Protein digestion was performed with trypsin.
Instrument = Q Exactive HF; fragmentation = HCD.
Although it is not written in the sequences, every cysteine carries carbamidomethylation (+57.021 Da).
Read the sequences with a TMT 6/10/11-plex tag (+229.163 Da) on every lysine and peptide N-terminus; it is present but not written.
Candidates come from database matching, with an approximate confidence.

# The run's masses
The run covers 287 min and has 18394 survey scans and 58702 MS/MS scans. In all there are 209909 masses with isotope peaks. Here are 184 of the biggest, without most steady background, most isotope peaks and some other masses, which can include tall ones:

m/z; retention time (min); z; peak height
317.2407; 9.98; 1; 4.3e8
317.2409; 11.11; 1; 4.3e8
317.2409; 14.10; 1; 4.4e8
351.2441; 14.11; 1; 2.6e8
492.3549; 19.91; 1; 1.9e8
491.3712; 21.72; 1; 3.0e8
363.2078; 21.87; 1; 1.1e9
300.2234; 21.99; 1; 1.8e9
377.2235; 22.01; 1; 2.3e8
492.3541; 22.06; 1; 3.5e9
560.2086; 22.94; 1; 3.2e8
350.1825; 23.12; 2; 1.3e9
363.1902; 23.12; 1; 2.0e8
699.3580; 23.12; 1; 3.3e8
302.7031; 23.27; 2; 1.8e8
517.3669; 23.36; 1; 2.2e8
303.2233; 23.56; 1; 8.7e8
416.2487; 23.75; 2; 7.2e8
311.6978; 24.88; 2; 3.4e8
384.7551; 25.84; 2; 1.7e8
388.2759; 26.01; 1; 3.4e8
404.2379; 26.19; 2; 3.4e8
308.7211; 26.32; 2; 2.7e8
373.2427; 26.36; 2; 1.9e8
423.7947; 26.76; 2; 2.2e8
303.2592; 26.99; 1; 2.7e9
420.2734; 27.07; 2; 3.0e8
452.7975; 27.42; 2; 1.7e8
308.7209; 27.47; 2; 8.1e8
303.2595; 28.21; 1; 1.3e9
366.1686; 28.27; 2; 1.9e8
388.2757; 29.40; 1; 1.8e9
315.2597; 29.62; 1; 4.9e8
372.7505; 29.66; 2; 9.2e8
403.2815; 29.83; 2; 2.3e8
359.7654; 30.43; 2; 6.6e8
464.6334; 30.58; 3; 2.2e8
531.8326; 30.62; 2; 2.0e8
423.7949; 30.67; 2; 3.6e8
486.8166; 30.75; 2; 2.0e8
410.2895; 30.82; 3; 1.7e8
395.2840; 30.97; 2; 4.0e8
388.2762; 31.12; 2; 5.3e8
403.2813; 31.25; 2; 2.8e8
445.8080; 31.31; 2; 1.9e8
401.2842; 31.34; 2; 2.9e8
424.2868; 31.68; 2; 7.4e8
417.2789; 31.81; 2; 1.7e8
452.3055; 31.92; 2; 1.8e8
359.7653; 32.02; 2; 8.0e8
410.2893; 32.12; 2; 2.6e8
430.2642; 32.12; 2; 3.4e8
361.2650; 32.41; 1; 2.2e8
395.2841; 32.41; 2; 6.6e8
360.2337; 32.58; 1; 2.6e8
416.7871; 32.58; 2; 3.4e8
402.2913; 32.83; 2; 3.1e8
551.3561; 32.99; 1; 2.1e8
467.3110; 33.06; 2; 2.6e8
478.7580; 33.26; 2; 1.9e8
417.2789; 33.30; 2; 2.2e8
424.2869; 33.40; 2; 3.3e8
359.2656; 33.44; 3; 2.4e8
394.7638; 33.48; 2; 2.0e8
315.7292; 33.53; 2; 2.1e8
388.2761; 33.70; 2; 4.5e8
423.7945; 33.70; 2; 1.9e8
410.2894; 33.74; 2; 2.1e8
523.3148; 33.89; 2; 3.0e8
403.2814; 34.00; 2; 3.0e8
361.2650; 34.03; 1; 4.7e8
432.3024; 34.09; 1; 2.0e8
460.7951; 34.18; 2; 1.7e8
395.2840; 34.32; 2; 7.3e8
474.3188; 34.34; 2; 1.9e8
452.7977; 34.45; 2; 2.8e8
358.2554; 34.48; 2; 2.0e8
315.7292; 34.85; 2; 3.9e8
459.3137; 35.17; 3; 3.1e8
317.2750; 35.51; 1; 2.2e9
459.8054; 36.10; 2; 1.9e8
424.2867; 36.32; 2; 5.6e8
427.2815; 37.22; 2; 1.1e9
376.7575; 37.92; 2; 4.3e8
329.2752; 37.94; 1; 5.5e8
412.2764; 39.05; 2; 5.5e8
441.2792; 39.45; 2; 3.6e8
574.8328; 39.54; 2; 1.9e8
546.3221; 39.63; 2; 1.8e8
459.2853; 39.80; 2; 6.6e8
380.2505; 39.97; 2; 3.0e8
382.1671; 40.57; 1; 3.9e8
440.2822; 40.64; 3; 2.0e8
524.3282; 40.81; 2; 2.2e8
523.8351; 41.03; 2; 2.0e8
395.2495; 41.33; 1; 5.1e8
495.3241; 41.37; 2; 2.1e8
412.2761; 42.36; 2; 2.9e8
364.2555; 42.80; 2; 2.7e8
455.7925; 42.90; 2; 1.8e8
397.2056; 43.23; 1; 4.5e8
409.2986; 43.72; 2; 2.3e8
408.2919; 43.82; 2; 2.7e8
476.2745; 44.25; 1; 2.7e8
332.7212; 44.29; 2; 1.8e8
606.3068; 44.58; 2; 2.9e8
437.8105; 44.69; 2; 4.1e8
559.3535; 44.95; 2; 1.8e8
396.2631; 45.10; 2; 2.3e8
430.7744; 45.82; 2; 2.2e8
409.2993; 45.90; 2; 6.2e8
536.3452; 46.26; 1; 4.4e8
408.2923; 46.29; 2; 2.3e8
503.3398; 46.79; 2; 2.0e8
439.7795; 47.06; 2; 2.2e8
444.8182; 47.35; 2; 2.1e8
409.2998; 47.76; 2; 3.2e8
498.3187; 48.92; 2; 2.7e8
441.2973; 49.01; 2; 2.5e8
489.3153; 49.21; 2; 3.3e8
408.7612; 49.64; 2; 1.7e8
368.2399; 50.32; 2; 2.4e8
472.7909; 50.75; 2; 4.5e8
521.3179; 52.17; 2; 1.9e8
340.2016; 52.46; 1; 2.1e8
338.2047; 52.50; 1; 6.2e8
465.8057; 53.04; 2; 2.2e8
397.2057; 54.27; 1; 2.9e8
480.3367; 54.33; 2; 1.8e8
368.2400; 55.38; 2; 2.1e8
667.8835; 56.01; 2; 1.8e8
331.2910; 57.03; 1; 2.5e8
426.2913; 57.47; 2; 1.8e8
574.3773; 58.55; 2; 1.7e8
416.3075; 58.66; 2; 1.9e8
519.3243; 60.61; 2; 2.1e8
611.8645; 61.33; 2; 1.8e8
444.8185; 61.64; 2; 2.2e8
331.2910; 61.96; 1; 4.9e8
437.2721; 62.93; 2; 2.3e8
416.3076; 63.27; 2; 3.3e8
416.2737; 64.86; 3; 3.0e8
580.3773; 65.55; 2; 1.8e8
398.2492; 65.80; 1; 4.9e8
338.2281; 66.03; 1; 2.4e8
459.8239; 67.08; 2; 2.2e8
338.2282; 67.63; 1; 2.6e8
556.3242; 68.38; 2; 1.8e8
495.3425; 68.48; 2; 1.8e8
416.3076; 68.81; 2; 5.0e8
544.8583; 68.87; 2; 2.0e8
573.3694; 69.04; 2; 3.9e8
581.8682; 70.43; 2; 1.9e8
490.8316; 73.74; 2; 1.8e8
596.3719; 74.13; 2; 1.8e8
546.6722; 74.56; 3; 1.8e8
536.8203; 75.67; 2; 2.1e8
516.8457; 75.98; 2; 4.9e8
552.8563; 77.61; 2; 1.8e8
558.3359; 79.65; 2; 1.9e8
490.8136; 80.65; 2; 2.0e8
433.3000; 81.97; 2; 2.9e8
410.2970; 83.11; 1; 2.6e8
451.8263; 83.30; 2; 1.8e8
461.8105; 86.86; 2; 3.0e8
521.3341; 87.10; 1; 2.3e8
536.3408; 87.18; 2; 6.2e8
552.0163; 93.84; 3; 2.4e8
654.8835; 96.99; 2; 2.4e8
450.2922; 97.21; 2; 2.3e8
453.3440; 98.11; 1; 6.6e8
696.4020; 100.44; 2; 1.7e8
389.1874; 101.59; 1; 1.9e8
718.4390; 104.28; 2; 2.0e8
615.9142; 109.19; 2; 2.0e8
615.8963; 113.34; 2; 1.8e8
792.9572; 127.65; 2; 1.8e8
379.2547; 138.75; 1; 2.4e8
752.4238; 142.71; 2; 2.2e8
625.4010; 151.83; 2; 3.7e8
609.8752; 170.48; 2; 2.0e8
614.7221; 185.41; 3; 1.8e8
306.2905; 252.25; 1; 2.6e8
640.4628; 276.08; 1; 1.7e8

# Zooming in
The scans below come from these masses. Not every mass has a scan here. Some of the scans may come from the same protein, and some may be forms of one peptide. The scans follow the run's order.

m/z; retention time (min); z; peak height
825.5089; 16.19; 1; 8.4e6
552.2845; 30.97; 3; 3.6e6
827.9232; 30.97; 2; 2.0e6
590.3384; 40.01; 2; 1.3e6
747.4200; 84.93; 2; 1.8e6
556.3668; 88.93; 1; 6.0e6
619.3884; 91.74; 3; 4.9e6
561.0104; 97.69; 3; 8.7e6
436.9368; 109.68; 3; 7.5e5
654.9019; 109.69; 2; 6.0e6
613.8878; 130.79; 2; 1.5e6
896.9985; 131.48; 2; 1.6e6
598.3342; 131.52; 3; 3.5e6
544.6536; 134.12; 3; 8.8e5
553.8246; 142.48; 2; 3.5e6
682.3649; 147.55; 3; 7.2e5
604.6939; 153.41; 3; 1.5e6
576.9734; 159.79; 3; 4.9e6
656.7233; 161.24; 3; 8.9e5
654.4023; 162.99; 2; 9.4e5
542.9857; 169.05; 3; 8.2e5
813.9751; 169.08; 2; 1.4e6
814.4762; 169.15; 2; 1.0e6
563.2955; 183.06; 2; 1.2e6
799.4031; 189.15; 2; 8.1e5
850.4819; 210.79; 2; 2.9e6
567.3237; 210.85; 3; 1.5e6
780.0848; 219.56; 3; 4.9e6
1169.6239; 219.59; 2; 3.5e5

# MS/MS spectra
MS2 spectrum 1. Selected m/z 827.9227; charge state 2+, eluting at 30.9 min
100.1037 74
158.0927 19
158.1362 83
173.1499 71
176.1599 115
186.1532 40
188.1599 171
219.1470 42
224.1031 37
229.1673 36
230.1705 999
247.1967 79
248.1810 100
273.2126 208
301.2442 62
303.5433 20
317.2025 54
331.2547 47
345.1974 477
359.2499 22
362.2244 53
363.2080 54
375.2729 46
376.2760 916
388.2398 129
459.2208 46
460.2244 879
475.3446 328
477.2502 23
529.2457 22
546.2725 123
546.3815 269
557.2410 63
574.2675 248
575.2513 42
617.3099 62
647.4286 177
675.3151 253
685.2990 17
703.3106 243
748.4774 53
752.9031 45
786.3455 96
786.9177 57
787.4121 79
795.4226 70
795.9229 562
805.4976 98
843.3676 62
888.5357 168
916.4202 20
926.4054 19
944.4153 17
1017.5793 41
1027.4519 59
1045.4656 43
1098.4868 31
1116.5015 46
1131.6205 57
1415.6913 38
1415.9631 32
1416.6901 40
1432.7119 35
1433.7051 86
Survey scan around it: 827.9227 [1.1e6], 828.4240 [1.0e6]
Candidates, best first: {"DDNEM(+15.99)GTTAVK": 0.99}
Matched peaks: intact tag at 230.1705 | y(1) at 376.2760 | b(2) at 460.2244 | precursor-CH4SO++ at 795.9229 | b(1) at 345.1974 | y(2) at 475.3446 | y(3) at 546.3815 | a(4) at 675.3151 | b(3) at 574.2675 | b(4) at 703.3106 | y(4) at 647.4286 | y(7)-CH4SO at 888.5357 | a(3) at 546.2725 | y(6) at 805.4976 | b(5)-CH4SO at 786.3455 | b(3)-NH3 at 557.2410 | b(6)-CH4SO at 843.3676 | y(9)-CH4SO at 1131.6205 | a(1) at 317.2025 | y(5) at 748.4774 | b(9)-CH4SO at 1116.5015 | b(8)-CH4SO at 1045.4656 | y(8)-CH4SO at 1017.5793 | y(1)-NH3 at 359.2499 | b(4)-H2O at 685.2990 | b(7)-CH4SO at 944.4153

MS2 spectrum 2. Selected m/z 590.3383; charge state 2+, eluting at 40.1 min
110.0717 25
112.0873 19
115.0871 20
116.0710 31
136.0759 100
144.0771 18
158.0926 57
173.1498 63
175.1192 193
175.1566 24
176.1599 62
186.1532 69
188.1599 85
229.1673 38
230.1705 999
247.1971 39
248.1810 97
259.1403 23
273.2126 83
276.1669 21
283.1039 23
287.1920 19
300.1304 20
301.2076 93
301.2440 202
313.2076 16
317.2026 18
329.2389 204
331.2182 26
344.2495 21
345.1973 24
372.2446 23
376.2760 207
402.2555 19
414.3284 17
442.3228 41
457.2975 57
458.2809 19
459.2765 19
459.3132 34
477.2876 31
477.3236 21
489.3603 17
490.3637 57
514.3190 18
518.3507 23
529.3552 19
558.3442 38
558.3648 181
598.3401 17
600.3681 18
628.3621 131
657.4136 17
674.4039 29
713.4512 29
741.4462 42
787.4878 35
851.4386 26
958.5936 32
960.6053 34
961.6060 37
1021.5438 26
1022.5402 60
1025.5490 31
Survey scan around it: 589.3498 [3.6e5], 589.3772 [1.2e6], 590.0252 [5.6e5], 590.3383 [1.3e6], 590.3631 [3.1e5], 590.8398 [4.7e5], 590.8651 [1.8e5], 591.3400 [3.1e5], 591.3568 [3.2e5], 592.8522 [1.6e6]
Candidates, best first: {"VQGNIYTR": 0.99}
Matched peaks: intact tag at 230.1705 | b(1) at 329.2389 | a(1) at 301.2440 | y(1) at 175.1192 | b(4) at 628.3621 | imm. Y at 136.0759 | b(2) at 457.2975 | y(1)-NH3 at 158.0926 | b(5) at 741.4462 | a(5) at 713.4512 | y(7) at 851.4386 | y(2)-NH3 at 259.1403 | y(2) at 276.1669 | int. QGN at 300.1304 | imm. R-NH3 at 112.0873 | b(3) at 514.3190 | a(4) at 600.3681

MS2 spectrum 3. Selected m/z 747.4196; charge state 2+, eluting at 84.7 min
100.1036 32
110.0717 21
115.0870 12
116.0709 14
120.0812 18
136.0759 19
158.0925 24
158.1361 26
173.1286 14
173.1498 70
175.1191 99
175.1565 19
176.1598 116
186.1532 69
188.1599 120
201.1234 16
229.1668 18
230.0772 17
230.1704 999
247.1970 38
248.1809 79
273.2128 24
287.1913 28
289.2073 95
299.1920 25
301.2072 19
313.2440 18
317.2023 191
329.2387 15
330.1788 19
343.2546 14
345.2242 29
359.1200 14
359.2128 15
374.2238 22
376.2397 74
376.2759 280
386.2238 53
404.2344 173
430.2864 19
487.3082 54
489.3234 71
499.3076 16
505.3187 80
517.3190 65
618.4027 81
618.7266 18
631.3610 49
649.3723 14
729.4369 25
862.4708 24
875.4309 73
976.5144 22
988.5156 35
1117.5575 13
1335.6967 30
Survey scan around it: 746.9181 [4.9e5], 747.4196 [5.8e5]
Candidates, best first: {"SSINDELEK with an M+1 precursor": 0.99}
Matched peaks: intact tag at 230.1704 | y(1) at 376.2759 | b(1) at 317.2023 | b(2) at 404.2344 | a(1) at 289.2073 | y(3) at 618.4027 | y(2) at 505.3187 | a(2) at 376.2397 | b(6) at 875.4309 | a(3) at 489.3234 | b(3) at 517.3190 | y(2)-H2O at 487.3082 | b(2)-H2O at 386.2238 | b(4) at 631.3610 | b(7) at 988.5156 | y(4)-H2O at 729.4369 | y(5) at 862.4708 | y(6) at 976.5144 | y(4)++ at 374.2238 | int. ND at 230.0772 | b(3)-H2O at 499.3076 | int. SI at 201.1234 | int. SI-CO at 173.1286 | int. NDE at 359.1200 | b(8) at 1117.5575

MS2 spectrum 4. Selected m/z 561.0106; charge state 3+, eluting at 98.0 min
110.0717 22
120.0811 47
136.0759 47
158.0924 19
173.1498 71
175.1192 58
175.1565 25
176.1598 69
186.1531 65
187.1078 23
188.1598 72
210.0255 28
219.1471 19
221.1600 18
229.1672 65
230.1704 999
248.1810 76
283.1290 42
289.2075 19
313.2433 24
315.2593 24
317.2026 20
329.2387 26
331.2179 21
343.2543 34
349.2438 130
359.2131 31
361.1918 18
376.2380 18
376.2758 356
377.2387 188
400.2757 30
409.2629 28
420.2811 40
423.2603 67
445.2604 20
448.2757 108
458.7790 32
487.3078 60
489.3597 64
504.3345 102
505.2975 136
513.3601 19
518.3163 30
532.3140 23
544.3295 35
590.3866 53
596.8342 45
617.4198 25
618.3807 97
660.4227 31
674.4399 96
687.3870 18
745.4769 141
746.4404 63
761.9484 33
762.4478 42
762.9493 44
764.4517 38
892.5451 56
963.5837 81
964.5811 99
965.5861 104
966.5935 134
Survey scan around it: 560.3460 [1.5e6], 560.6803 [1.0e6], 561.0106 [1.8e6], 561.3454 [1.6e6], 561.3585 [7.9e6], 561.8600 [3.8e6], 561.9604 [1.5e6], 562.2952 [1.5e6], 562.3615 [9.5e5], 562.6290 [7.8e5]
Candidates, best first: {"EKEAFEIK": 0.90}
Matched peaks: intact tag at 230.1704 | y(1) at 376.2758 | b(3)++ at 423.2603 | y(2) at 489.3597 | imm. F at 120.0811 | b(6)++ at 596.8342 | b(4)++ at 458.7790 | b(1) at 359.2131 | b(5)++ at 532.3140 | a(1) at 331.2179

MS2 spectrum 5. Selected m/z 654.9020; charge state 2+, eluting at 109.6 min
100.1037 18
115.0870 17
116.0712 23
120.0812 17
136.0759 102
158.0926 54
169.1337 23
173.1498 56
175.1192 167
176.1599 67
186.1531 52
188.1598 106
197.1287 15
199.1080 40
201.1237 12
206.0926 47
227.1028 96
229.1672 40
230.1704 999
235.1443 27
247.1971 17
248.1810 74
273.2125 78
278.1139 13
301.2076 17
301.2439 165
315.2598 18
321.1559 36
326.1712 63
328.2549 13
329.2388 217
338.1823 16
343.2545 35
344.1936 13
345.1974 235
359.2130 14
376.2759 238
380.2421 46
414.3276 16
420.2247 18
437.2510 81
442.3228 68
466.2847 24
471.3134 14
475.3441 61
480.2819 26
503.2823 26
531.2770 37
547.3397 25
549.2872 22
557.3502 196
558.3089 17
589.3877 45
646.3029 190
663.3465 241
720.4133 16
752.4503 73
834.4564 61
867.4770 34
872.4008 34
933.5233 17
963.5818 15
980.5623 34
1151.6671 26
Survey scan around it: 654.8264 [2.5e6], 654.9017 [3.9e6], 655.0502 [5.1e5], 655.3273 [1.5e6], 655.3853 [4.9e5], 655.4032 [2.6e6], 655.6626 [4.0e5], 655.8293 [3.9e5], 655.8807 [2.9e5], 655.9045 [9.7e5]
Candidates, best first: {"VIDYNVK": 0.99}
Matched peaks: intact tag at 230.1704 | y(1) at 376.2759 | b(1) at 329.2388 | b(3) at 557.3502 | a(1) at 301.2439 | imm. Y at 136.0759 | y(4) at 752.4503 | b(2) at 442.3228 | y(2) at 475.3441 | b(5) at 834.4564 | y(3) at 589.3877 | y(5) at 867.4770 | y(6) at 980.5623 | b(6) at 933.5233 | b(4) at 720.4133 | a(2) at 414.3276
Probable second peptide in the scan: DWDPEVYR/2 at m/z 654.83, with y(1) at 175.1192 | y(2) at 338.1823 | y(3) at 437.2510 | b(2) at 531.2770 | b(3) at 646.3029 | y(5) at 663.3465 | b(5) at 872.4008

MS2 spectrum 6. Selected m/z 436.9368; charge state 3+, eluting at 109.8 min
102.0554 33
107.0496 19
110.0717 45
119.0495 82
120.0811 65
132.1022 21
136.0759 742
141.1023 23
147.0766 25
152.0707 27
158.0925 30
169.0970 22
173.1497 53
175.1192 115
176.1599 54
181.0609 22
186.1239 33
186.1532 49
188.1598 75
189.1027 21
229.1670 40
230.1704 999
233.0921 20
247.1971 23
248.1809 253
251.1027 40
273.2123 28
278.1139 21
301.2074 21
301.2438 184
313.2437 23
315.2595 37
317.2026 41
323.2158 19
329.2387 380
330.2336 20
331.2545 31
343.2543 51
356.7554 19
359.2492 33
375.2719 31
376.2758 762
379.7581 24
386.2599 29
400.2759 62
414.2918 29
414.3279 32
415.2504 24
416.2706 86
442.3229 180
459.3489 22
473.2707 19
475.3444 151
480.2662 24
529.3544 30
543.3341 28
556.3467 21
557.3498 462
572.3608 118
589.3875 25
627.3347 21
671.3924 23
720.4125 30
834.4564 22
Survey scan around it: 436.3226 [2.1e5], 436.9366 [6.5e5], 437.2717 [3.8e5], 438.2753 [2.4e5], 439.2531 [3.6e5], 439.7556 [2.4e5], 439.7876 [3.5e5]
Same neutral mass as scan 5, in a different charge state and at about the same time. Recurring here: that scan's b(1), b(2), b(3), b(4), b(5), y(1), y(2) and y(3).
Candidates, best first: {"VIDYNVK": 0.98}
Matched peaks: intact tag at 230.1704 | y(1) at 376.2758 | imm. Y at 136.0759 | b(3) at 557.3498 | b(1) at 329.2387 | a(1) at 301.2438 | b(2) at 442.3229 | y(2) at 475.3444 | y(3)-NH3 at 572.3608 | y(1)-NH3 at 359.2492 | a(2) at 414.3279 | a(3) at 529.3544 | b(4) at 720.4125 | y(3) at 589.3875 | b(5) at 834.4564 | int. YN at 278.1139

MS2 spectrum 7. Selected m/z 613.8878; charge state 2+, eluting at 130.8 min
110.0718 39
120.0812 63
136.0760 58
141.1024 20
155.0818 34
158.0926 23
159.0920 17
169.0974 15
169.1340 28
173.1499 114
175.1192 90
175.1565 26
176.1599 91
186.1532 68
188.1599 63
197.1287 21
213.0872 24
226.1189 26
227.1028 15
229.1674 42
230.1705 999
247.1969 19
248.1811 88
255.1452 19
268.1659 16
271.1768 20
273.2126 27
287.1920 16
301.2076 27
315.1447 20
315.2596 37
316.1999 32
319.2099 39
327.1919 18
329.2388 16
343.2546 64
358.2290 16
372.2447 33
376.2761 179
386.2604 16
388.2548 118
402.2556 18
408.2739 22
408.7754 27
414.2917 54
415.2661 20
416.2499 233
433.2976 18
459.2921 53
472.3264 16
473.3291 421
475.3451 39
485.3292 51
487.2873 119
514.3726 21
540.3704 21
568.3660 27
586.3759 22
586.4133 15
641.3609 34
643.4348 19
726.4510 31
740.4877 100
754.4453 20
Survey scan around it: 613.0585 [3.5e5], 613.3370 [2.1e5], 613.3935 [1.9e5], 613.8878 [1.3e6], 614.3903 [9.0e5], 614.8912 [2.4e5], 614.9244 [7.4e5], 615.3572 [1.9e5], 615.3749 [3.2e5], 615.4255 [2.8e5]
Candidates, best first: {"WAPGLPK": 0.99}
Matched peaks: intact tag at 230.1705 | y(2) at 473.3291 | b(1) at 416.2499 | y(1) at 376.2761 | b(2) at 487.2873 | a(1) at 388.2548 | y(5) at 740.4877 | a(2) at 459.2921 | b(4) at 641.3609 | a(5) at 726.4510 | int. APG at 226.1189 | b(5) at 754.4453 | y(4) at 643.4348 | imm. W at 159.0920 | int. PGL at 268.1659 | y(3) at 586.4133

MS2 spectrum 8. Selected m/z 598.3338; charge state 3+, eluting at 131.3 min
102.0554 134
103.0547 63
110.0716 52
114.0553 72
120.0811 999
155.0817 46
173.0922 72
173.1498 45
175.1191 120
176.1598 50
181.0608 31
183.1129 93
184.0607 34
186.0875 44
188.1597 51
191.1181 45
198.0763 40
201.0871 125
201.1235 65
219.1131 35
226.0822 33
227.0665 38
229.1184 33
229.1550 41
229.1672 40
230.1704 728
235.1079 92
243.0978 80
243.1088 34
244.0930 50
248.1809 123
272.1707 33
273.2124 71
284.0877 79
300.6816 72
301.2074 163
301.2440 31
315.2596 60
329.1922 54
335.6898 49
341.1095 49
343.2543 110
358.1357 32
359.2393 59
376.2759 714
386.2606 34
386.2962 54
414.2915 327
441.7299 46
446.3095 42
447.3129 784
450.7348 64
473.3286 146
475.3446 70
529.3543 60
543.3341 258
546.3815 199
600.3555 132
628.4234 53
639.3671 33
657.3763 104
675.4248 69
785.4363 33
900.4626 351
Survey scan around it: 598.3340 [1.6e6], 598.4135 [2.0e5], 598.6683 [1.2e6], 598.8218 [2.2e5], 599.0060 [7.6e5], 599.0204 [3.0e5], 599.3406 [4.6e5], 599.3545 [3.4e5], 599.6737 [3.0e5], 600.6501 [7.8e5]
Candidates, best first: {"AIEGGQDFAEVAK": 0.99}
Matched peaks: imm. F at 120.0811 | y(2) at 447.3129 | intact tag at 230.1704 | y(1) at 376.2759 | b(7) at 900.4626 | b(2) at 414.2915 | b(3) at 543.3341 | y(3) at 546.3815 | b(1) at 301.2074 | imm. E at 102.0554 | b(4) at 600.3555 | int. AE at 201.0871 | b(5) at 657.3763 | int. AE-CO at 173.0922 | a(1) at 273.2124 | y(4) at 675.4248 | int. EV-CO at 201.1235 | y(3)-NH3 at 529.3543 | a(2) at 386.2962 | int. QD at 244.0930 | int. FA-CO at 191.1181 | int. GQ at 186.0875 | int. FA at 219.1131 | int. GGQ at 243.1088 | int. EV at 229.1184 | b(5)-H2O at 639.3671 | b(6) at 785.4363 | int. GGQD at 358.1357

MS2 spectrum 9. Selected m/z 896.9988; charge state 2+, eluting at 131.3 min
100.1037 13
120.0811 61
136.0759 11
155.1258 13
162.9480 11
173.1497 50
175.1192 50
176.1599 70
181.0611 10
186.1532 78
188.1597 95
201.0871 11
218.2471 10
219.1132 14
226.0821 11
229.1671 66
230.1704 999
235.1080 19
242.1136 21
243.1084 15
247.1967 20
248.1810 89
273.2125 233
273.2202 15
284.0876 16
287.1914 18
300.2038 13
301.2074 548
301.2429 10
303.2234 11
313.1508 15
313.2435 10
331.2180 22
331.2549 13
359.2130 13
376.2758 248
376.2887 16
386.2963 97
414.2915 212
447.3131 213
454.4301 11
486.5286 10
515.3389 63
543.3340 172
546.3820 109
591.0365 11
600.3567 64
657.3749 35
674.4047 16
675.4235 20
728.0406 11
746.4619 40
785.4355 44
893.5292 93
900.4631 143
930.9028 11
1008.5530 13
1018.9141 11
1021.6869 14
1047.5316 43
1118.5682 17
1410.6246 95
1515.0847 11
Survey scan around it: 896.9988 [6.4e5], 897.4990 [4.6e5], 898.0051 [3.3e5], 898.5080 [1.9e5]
The same neutral mass as scan 8, in a different charge state and at about the same time. Shared peaks include scan 8's b(4), b(5), b(6), b(7), y(1), y(2), y(3) and y(4).
Candidates, best first: {"AIEGGQDFAEVAK": 0.99}
Matched peaks: intact tag at 230.1704 | b(1) at 301.2074 | y(1) at 376.2758 | a(1) at 273.2125 | y(2) at 447.3131 | b(2) at 414.2915 | b(3) at 543.3340 | b(7) at 900.4631 | y(3) at 546.3820 | a(2) at 386.2963 | y(6) at 893.5292 | b(4) at 600.3567 | a(3) at 515.3389 | imm. F at 120.0811 | b(6) at 785.4355 | b(8) at 1047.5316 | y(5) at 746.4619 | b(5) at 657.3749 | y(4) at 675.4235 | b(9) at 1118.5682 | int. GGQ at 243.1084 | int. FA at 219.1132 | y(7) at 1008.5530 | int. AE at 201.0871

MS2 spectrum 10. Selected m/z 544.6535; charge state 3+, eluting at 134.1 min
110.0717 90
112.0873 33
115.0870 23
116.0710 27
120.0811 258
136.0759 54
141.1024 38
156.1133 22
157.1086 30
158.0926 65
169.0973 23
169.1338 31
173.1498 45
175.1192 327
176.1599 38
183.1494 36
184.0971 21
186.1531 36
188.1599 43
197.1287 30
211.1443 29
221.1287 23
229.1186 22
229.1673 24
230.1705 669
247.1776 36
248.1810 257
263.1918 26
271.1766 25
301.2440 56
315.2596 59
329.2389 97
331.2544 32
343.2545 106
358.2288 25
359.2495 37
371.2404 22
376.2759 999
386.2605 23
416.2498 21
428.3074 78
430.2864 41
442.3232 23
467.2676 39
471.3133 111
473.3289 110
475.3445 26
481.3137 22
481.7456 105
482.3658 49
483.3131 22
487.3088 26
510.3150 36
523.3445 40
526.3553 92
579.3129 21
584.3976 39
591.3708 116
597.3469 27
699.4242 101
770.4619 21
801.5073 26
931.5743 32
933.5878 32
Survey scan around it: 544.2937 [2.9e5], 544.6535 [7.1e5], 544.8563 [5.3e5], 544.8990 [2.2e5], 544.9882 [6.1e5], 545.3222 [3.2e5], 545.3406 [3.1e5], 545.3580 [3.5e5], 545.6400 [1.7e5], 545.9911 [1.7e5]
Candidates, best first: {"LQLDATFSPVRR": 0.99}
Matched peaks: intact tag at 230.1705 | y(1) at 175.1192 | imm. F at 120.0811 | b(2) at 471.3133 | b(1) at 343.2545 | b(4) at 699.4242 | y(1)-NH3 at 158.0926 | a(1) at 315.2596 | y(3) at 430.2864 | b(3) at 584.3976 | y(8)++ at 467.2676 | y(4)-NH3 at 510.3150 | imm. R-NH3 at 112.0873 | y(1)-H2O at 157.1086 | y(5)-NH3 at 597.3469 | b(5) at 770.4619

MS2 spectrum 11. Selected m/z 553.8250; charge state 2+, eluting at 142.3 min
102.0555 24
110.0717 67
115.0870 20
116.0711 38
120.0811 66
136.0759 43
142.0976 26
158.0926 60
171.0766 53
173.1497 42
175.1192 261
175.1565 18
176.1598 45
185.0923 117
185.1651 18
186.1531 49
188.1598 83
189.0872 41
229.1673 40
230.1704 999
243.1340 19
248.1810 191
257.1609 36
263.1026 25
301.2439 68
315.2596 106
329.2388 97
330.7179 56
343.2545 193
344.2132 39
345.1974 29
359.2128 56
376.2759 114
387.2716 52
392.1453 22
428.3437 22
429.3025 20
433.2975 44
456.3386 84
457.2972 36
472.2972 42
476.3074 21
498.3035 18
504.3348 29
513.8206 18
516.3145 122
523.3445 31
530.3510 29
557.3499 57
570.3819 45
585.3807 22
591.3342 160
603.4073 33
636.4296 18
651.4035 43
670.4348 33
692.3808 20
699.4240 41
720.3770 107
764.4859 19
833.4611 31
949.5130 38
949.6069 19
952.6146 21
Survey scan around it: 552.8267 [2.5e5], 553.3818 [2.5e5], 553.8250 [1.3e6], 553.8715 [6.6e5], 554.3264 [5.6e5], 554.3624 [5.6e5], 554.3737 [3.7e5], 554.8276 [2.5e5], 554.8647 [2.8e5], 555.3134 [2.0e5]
Candidates, best first: {"VFDELVR": 0.99}
Matched peaks: intact tag at 230.1704 | y(1) at 175.1192 | b(3) at 591.3342 | y(4) at 516.3145 | b(4) at 720.3770 | b(1) at 329.2388 | a(1) at 301.2439 | imm. F at 120.0811 | y(1)-NH3 at 158.0926 | y(3) at 387.2716 | y(2)-NH3 at 257.1609 | b(5) at 833.4611 | imm. E at 102.0555 | int. FDE at 392.1453 | b(2) at 476.3074 | a(4) at 692.3808 | y(4)-H2O at 498.3035

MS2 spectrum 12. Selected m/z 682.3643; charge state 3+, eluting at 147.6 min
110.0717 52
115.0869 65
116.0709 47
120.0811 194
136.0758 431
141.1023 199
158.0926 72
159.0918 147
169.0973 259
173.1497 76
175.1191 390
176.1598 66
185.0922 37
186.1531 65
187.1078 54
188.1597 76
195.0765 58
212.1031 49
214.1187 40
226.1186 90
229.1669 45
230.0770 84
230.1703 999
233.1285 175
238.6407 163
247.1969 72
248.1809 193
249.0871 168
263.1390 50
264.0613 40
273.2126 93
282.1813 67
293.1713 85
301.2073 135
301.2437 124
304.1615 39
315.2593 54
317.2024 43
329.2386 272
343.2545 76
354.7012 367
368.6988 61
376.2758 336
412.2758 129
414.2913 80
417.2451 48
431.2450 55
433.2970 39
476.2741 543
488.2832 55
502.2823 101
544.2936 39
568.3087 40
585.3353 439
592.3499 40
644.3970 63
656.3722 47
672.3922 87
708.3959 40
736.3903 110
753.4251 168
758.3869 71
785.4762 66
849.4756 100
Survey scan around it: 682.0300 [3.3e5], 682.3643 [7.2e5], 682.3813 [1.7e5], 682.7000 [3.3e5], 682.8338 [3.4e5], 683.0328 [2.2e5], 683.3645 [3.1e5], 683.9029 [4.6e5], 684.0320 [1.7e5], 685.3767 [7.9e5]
Candidates, best first: {"VM(+15.99)PYLVNDNPAPAIER with an M+1 precursor": 0.98}
Matched peaks: intact tag at 230.1703 | b(2) at 476.2741 | y(5) at 585.3353 | imm. Y at 136.0758 | y(1) at 175.1191 | b(1) at 329.2386 | y(7) at 753.4251 | b(2)-CH4SO at 412.2758 | a(1) at 301.2437 | b(4) at 736.3903 | b(5) at 849.4756 | b(4)-CH4SO at 672.3922 | y(5)++ at 293.1713 | y(1)-NH3 at 158.0926 | int. PAI at 282.1813 | b(5)-CH4SO at 785.4762 | y(7)-NH3++ at 368.6988 | y(4) at 488.2832 | y(3) at 417.2451 | y(6) at 656.3722 | a(4) at 708.3959 | y(5)-NH3 at 568.3087 | y(2) at 304.1615

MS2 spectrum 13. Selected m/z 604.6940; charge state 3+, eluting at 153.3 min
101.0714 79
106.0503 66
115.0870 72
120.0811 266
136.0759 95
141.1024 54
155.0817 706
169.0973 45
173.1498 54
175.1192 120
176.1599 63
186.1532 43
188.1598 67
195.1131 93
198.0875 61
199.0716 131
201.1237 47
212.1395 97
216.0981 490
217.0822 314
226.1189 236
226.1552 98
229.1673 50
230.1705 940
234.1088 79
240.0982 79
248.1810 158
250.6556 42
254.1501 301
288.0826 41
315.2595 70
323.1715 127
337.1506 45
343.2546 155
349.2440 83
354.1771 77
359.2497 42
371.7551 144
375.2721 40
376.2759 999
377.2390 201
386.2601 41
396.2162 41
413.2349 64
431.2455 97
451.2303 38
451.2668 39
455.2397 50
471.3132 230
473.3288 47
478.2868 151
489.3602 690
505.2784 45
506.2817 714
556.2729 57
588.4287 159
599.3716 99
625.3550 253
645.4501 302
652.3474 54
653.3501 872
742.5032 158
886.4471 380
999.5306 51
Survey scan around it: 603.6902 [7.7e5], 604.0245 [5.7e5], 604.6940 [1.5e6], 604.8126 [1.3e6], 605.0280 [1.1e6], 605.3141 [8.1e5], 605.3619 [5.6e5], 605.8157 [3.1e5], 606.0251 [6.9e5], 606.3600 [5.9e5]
Candidates, best first: {"LQQGDDLAPGVLK": 0.99}
Matched peaks: y(1) at 376.2759 | intact tag at 230.1705 | y(2) at 489.3602 | b(6) at 886.4471 | y(4) at 645.4501 | int. PGV at 254.1501 | int. APG at 226.1189 | b(2) at 471.3132 | y(3) at 588.4287 | y(5) at 742.5032 | b(1) at 343.2546 | y(5)++ at 371.7551 | b(3) at 599.3716 | imm. Q at 101.0714 | a(1) at 315.2595 | b(7) at 999.5306 | y(1)-NH3 at 359.2497 | int. GDD at 288.0826

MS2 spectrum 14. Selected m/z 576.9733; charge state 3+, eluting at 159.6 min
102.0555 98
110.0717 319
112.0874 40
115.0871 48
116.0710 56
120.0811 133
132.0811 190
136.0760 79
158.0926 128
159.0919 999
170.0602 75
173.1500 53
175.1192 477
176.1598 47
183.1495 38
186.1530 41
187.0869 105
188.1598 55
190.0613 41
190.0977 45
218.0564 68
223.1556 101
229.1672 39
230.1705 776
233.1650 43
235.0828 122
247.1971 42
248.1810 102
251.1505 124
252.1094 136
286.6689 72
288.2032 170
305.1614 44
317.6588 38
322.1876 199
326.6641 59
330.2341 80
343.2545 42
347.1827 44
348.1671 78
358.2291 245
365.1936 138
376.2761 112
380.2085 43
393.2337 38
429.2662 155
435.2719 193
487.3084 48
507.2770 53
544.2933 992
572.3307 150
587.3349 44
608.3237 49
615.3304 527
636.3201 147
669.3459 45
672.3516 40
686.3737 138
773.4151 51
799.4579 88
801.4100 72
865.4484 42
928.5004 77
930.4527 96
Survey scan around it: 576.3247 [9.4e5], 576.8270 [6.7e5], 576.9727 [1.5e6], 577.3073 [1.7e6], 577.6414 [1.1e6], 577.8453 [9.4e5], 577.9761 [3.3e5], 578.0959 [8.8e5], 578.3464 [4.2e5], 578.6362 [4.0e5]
Candidates, best first: {"QADAWELNHLFR": 0.99}
Matched peaks: imm. W at 159.0919 | b(3) at 544.2933 | intact tag at 230.1705 | b(4) at 615.3304 | y(1) at 175.1192 | imm. H at 110.0717 | b(1) at 358.2291 | y(2) at 322.1876 | y(3) at 435.2719 | b(2) at 429.2662 | y(4) at 572.3307 | int. LNH at 365.1936 | y(5) at 686.3737 | int. NH at 252.1094 | imm. F at 120.0811 | y(1)-NH3 at 158.0926 | int. HL at 251.1505 | int. HL-CO at 223.1556 | imm. E at 102.0555 | b(6) at 930.4527 | y(6) at 799.4579 | a(1) at 330.2341 | y(7) at 928.5004 | y(4)++ at 286.6689 | b(5) at 801.4100 | a(5) at 773.4151 | y(5)-NH3 at 669.3459 | a(4) at 587.3349 | y(2)-NH3 at 305.1614 | imm. R-NH3 at 112.0874

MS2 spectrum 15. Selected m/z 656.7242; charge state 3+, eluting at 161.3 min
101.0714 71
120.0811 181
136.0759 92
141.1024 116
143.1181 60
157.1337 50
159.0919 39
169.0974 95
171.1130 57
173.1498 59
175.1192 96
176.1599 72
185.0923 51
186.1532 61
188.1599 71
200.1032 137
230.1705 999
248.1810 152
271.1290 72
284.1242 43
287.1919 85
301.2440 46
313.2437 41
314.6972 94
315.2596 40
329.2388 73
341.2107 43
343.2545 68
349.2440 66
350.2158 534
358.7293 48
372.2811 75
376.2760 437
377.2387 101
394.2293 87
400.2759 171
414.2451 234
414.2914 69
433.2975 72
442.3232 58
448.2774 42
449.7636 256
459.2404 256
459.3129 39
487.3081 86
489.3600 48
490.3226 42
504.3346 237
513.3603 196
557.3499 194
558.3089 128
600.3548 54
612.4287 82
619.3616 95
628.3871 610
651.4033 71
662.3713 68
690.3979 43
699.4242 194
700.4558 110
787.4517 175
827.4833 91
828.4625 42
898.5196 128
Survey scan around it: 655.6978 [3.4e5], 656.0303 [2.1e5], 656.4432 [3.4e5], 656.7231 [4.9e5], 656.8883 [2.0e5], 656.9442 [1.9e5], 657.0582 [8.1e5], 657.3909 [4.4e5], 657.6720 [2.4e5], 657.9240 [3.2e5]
Candidates, best first: {"VIDAAQAVAIPADQK": 0.99}
Matched peaks: intact tag at 230.1705 | b(4) at 628.3871 | y(1) at 376.2760 | y(2) at 504.3346 | b(3) at 557.3499 | b(5) at 699.4242 | y(5) at 787.4517 | b(7) at 898.5196 | y(3) at 619.3616 | b(6) at 827.4833 | y(5)++ at 394.2293 | y(2)-NH3 at 487.3081 | b(1) at 329.2388 | imm. Q at 101.0714 | y(11)-NH3++ at 662.3713 | b(2) at 442.3232 | a(1) at 301.2440 | y(4) at 690.3979 | int. PAD at 284.1242

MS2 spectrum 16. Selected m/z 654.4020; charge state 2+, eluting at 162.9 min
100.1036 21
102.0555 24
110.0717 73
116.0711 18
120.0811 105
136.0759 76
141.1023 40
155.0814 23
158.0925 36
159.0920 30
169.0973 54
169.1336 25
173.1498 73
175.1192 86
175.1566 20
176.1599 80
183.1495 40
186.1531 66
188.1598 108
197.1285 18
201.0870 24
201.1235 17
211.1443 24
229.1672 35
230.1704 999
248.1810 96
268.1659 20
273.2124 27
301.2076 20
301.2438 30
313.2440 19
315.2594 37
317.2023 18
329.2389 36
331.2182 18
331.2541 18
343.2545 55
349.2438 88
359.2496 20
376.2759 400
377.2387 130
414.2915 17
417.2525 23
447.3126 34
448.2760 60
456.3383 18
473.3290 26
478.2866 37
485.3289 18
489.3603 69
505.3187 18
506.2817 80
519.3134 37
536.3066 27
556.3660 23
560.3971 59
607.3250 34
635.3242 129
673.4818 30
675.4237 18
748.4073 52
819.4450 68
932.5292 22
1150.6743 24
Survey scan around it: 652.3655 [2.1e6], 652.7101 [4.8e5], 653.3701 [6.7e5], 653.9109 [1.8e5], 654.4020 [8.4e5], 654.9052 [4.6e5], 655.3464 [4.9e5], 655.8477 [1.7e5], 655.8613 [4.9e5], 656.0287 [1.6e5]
Candidates, best first: {"FEELALK": 0.99}
Matched peaks: intact tag at 230.1704 | y(1) at 376.2759 | b(1) at 377.2387 | b(3) at 635.3242 | imm. F at 120.0811 | a(1) at 349.2438 | b(2) at 506.2817 | y(2) at 489.3603 | b(5) at 819.4450 | y(3) at 560.3971 | b(4) at 748.4073 | a(2) at 478.2866 | a(3) at 607.3250 | y(4) at 673.4818 | imm. E at 102.0555 | b(6) at 932.5292 | y(1)-NH3 at 359.2496

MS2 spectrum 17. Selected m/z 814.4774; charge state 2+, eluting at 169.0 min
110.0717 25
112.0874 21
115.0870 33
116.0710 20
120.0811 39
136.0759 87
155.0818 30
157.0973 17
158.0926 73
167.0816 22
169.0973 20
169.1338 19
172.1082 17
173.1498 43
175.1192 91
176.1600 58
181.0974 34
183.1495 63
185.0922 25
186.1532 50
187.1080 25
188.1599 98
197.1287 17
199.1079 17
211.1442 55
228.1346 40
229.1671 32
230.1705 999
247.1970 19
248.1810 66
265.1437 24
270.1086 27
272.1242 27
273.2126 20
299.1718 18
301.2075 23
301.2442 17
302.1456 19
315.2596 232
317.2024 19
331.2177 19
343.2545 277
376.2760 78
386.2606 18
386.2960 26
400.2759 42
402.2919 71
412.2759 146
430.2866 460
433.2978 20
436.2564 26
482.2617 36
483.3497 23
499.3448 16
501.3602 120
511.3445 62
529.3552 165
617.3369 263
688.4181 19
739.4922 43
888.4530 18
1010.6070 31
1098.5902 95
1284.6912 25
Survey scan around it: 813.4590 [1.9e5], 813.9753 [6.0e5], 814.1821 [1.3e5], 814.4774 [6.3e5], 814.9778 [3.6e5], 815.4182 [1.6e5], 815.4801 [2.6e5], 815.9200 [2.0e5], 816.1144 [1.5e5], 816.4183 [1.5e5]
Candidates, best first: {"ISVPLVGDVQASGR with an M+1 precursor": 0.65}
Matched peaks: intact tag at 230.1705 | b(2) at 430.2866 | b(1) at 343.2545 | y(6) at 617.3369 | a(1) at 315.2596 | b(3) at 529.3552 | b(2)-H2O at 412.2759 | a(3) at 501.3602 | y(11) at 1098.5902 | y(1) at 175.1192 | y(1)-NH3 at 158.0926 | a(2) at 402.2919 | int. PL-CO at 183.1495 | b(3)-H2O at 511.3445 | int. PL at 211.1442 | b(5) at 739.4922 | int. VQ at 228.1346 | int. PLVGD at 482.2617 | b(8) at 1010.6070 | int. VGD at 272.1242 | y(13) at 1284.6912 | int. SV at 187.1080 | imm. R-NH3 at 112.0874 | int. SV-H2O at 169.0973 | int. VP-CO at 169.1338 | y(3)-NH3 at 302.1456 | int. VQA at 299.1718 | y(9) at 888.4530 | int. VP at 197.1287 | int. VG at 157.0973

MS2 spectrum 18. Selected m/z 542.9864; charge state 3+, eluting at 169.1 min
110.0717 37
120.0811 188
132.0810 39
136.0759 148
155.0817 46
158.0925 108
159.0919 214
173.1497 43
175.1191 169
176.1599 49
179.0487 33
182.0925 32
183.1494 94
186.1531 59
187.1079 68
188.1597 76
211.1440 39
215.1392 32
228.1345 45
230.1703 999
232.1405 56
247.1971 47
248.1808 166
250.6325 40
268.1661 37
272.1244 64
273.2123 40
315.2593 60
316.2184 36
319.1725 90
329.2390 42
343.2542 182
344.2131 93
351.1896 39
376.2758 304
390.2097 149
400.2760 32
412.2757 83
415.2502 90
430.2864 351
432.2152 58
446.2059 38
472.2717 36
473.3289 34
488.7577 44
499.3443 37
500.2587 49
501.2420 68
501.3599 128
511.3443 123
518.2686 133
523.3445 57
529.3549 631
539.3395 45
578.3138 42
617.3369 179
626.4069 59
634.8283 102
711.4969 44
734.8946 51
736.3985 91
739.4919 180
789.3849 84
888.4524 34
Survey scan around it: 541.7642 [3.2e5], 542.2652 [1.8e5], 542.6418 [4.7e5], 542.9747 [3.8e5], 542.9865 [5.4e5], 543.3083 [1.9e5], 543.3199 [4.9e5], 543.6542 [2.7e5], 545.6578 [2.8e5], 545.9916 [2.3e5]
Candidates, best first: {"ISVPLVGDVQASGR": 0.99}
Matched peaks: intact tag at 230.1703 | b(3) at 529.3549 | b(2) at 430.2864 | b(1) at 343.2542 | b(5) at 739.4919 | y(6) at 617.3369 | y(1) at 175.1191 | y(4) at 390.2097 | y(5) at 518.2686 | a(3) at 501.3599 | b(3)-H2O at 511.3443 | y(1)-NH3 at 158.0925 | int. PL-CO at 183.1494 | y(3) at 319.1725 | y(8) at 789.3849 | b(2)-H2O at 412.2757 | y(5)-NH3 at 501.2420 | int. SV at 187.1079 | int. VGD at 272.1244 | a(1) at 315.2593 | b(4) at 626.4069 | y(2) at 232.1405 | y(5)-H2O at 500.2587 | int. VQ at 228.1345 | a(5) at 711.4969 | y(5)-H2O++ at 250.6325 | int. PL at 211.1440 | y(9) at 888.4524

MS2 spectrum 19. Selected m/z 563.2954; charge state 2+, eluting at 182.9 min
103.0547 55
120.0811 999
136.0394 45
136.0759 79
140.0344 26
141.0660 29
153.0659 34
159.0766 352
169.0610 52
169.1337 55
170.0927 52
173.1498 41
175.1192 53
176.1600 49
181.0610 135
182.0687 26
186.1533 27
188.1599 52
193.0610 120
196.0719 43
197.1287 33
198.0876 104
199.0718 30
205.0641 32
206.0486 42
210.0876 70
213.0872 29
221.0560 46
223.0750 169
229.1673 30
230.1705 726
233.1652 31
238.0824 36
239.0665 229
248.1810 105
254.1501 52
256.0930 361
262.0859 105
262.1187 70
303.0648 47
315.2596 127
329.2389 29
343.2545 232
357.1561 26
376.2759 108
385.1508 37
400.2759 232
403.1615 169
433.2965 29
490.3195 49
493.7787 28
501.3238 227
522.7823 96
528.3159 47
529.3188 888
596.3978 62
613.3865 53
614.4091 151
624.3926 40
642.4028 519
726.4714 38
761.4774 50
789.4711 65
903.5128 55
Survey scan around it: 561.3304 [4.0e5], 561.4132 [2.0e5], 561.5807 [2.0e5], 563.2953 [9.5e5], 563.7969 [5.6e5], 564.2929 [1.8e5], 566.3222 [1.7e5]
Candidates, best first: {"LGELFNM(+15.99)G": 0.99}
Matched peaks: imm. F at 120.0811 | b(3) at 529.3188 | intact tag at 230.1705 | b(4) at 642.4028 | y(2)-CH4SO at 159.0766 | b(1) at 343.2545 | b(2) at 400.2759 | a(3) at 501.3238 | y(2) at 223.0750 | a(4) at 614.4091 | a(1) at 315.2596 | int. NM(+15.99) at 262.0859 | int. FN at 262.1187 | b(5) at 789.4711 | b(6) at 903.5128 | a(5) at 761.4774 | b(4)-H2O at 624.3926 | y(2)-H2O at 205.0641

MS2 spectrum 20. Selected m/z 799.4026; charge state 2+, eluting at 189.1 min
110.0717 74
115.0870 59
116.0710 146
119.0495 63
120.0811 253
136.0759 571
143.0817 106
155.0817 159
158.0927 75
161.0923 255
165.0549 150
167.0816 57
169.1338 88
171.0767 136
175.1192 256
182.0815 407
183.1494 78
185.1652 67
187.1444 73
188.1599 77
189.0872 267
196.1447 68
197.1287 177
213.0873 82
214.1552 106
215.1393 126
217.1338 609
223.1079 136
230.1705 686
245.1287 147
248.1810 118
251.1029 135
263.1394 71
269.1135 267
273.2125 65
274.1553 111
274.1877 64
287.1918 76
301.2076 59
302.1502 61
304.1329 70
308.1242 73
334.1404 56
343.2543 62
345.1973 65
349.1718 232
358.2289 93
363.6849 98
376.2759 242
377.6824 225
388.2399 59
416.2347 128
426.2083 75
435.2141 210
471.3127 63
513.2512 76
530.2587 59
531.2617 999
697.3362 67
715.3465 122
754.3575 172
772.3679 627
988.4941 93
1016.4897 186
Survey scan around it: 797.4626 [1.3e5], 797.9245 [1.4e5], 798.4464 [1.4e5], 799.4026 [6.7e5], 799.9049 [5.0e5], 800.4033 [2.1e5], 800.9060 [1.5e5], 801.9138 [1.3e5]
Candidates, best first: {"GEDPSGPFVLTSY": 0.99}
Matched peaks: b(3) at 531.2617 | intact tag at 230.1705 | b(6) at 772.3679 | imm. Y at 136.0759 | y(1) at 182.0815 | y(2) at 269.1135 | imm. F at 120.0811 | b(8) at 1016.4897 | b(6)-H2O at 754.3575 | y(2)-H2O at 251.1029 | b(2) at 416.2347 | b(5) at 715.3465 | a(8) at 988.4941 | b(1) at 287.1918 | b(3)-H2O at 513.2512 | b(5)-H2O at 697.3362 | int. GPF at 302.1502 | a(2) at 388.2399

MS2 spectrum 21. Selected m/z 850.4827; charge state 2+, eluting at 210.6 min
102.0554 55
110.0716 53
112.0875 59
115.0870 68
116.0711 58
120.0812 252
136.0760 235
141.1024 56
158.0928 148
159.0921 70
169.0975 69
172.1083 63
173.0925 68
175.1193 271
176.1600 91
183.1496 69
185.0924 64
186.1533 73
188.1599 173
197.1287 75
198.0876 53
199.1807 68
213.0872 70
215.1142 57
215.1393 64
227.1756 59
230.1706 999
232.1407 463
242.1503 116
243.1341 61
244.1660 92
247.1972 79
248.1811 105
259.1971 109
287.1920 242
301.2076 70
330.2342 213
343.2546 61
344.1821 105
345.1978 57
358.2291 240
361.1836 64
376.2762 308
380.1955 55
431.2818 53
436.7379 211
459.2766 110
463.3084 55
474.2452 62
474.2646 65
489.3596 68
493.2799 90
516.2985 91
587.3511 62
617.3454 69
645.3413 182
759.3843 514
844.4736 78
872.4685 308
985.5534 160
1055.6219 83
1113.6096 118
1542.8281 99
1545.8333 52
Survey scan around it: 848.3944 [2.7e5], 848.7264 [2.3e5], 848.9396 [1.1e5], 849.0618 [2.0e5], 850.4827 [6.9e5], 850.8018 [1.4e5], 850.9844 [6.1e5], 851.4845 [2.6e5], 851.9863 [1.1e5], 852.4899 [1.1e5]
Candidates, best first: {"GATGENLLQLLEGR": 0.99}
Matched peaks: intact tag at 230.1706 | b(6) at 759.3843 | y(2) at 232.1407 | b(7) at 872.4685 | y(1) at 175.1193 | b(1) at 287.1920 | b(2) at 358.2291 | a(2) at 330.2342 | b(5) at 645.3413 | b(8) at 985.5534 | y(1)-NH3 at 158.0928 | b(9) at 1113.6096 | int. LQ at 242.1503 | b(3) at 459.2766 | a(1) at 259.1971 | b(4) at 516.2985 | y(9) at 1055.6219 | a(7) at 844.4736 | a(5) at 617.3454 | int. AT at 173.0925 | int. LL-CO at 199.1807 | y(4) at 474.2646 | y(3) at 361.1836 | int. LE-CO at 215.1393 | y(5) at 587.3511 | int. LE at 243.1341 | imm. R-NH3 at 112.0875 | int. LL at 227.1756 | y(2)-NH3 at 215.1142 | imm. E at 102.0554 | a(3) at 431.2818

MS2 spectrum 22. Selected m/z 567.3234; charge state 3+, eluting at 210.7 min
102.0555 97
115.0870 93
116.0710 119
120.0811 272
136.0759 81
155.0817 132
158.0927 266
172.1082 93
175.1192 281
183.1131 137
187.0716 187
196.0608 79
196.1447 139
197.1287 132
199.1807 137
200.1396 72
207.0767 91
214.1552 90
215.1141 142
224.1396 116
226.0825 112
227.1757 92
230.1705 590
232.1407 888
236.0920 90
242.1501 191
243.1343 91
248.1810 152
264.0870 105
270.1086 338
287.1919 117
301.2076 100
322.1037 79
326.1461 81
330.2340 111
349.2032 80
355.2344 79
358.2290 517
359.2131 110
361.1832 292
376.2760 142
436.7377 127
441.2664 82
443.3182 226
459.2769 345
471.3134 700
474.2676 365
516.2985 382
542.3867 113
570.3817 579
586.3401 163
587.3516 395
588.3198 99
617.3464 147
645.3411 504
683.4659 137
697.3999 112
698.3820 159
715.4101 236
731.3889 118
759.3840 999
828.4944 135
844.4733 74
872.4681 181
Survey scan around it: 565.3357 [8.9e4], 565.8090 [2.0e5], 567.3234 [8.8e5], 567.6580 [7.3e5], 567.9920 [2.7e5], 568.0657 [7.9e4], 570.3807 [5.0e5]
Same neutral mass as scan 21, in a different charge state and at about the same time. Recurring here: scan 21's b(5), b(6), b(7), y(1), y(2), y(3), y(4) and y(5).
Candidates, best first: {"GATGENLLQLLEGR": 0.99}
Matched peaks: b(6) at 759.3840 | y(2) at 232.1407 | intact tag at 230.1705 | b(2) at 358.2290 | b(5) at 645.3411 | y(5) at 587.3516 | b(4) at 516.2985 | y(4) at 474.2676 | b(3) at 459.2769 | y(3) at 361.1832 | y(1) at 175.1192 | y(1)-NH3 at 158.0927 | y(6) at 715.4101 | int. LQ at 242.1501 | int. GE at 187.0716 | b(7) at 872.4681 | y(6)-NH3 at 698.3820 | a(5) at 617.3464 | y(2)-NH3 at 215.1141 | int. LL-CO at 199.1807 | y(7) at 828.4944 | a(6) at 731.3889 | b(1) at 287.1919 | y(6)-H2O at 697.3999 | a(2) at 330.2340 | imm. E at 102.0555 | int. LL at 227.1757 | int. LE at 243.1343 | int. LQ-CO at 214.1552 | b(3)-H2O at 441.2664 | y(6)-H2O++ at 349.2032 | int. LLQ at 355.2344 | a(7) at 844.4733

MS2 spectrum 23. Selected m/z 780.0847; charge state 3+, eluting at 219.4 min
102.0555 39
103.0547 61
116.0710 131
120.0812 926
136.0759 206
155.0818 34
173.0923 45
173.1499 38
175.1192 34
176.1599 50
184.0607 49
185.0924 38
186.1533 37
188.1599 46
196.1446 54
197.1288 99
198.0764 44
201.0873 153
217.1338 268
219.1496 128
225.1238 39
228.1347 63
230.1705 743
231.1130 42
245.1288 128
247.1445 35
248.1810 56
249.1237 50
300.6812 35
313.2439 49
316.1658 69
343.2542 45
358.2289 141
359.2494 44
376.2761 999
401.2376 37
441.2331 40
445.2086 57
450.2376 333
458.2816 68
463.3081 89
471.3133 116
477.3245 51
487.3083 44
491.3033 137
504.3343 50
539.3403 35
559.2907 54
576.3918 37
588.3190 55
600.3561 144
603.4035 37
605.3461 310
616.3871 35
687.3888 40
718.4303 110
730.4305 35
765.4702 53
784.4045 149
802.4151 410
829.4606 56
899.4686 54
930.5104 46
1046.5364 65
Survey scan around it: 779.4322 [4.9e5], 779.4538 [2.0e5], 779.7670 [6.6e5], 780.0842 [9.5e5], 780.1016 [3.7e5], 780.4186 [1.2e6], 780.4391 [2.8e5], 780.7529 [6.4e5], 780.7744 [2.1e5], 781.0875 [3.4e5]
Candidates, best first: {"QLESDPFAEFVQLNDK": 0.99}
Matched peaks: y(1) at 376.2761 | imm. F at 120.0812 | intact tag at 230.1705 | b(5) at 802.4151 | y(3) at 605.3461 | int. PF-CO at 217.1338 | int. AE at 201.0873 | b(5)-H2O at 784.4045 | b(3) at 600.3561 | b(1) at 358.2289 | y(2) at 491.3033 | int. FV-CO at 219.1496 | int. PF at 245.1288 | b(2) at 471.3133 | y(4) at 718.4303 | int. PFA at 316.1658 | b(7) at 1046.5364 | int. VQ at 228.1347 | int. PFAE at 445.2086 | y(5)-NH3 at 829.4606 | y(3)-NH3 at 588.3190 | b(6) at 899.4686 | int. AE-CO at 173.0923 | y(1)-NH3 at 359.2494 | b(4) at 687.3888 | imm. E at 102.0555 | int. FV at 247.1445

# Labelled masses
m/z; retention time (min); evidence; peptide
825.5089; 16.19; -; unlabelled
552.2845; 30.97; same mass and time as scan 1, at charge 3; DDNEM(+15.99)GTTAVK
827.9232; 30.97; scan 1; DDNEM(+15.99)GTTAVK
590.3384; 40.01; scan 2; VQGNIYTR
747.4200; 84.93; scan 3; SSINDELEK with an M+1 precursor
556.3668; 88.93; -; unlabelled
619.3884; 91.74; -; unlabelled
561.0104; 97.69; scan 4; EKEAFEIK
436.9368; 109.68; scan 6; VIDYNVK
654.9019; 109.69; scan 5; VIDYNVK
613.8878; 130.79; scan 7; WAPGLPK
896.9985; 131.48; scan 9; AIEGGQDFAEVAK
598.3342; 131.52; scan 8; AIEGGQDFAEVAK
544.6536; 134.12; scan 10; LQLDATFSPVRR
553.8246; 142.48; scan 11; VFDELVR
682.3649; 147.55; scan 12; VM(+15.99)PYLVNDNPAPAIER with an M+1 precursor
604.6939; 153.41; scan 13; LQQGDDLAPGVLK
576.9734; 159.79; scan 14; QADAWELNHLFR
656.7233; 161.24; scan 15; VIDAAQAVAIPADQK
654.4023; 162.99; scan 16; FEELALK
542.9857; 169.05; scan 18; ISVPLVGDVQASGR
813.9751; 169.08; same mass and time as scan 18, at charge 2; ISVPLVGDVQASGR
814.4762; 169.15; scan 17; ISVPLVGDVQASGR with an M+1 precursor (uncertain)
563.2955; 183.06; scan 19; LGELFNM(+15.99)G
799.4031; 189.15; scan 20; GEDPSGPFVLTSY
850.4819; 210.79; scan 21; GATGENLLQLLEGR
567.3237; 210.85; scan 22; GATGENLLQLLEGR
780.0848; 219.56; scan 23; QLESDPFAEFVQLNDK
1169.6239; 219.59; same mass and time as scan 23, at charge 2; QLESDPFAEFVQLNDK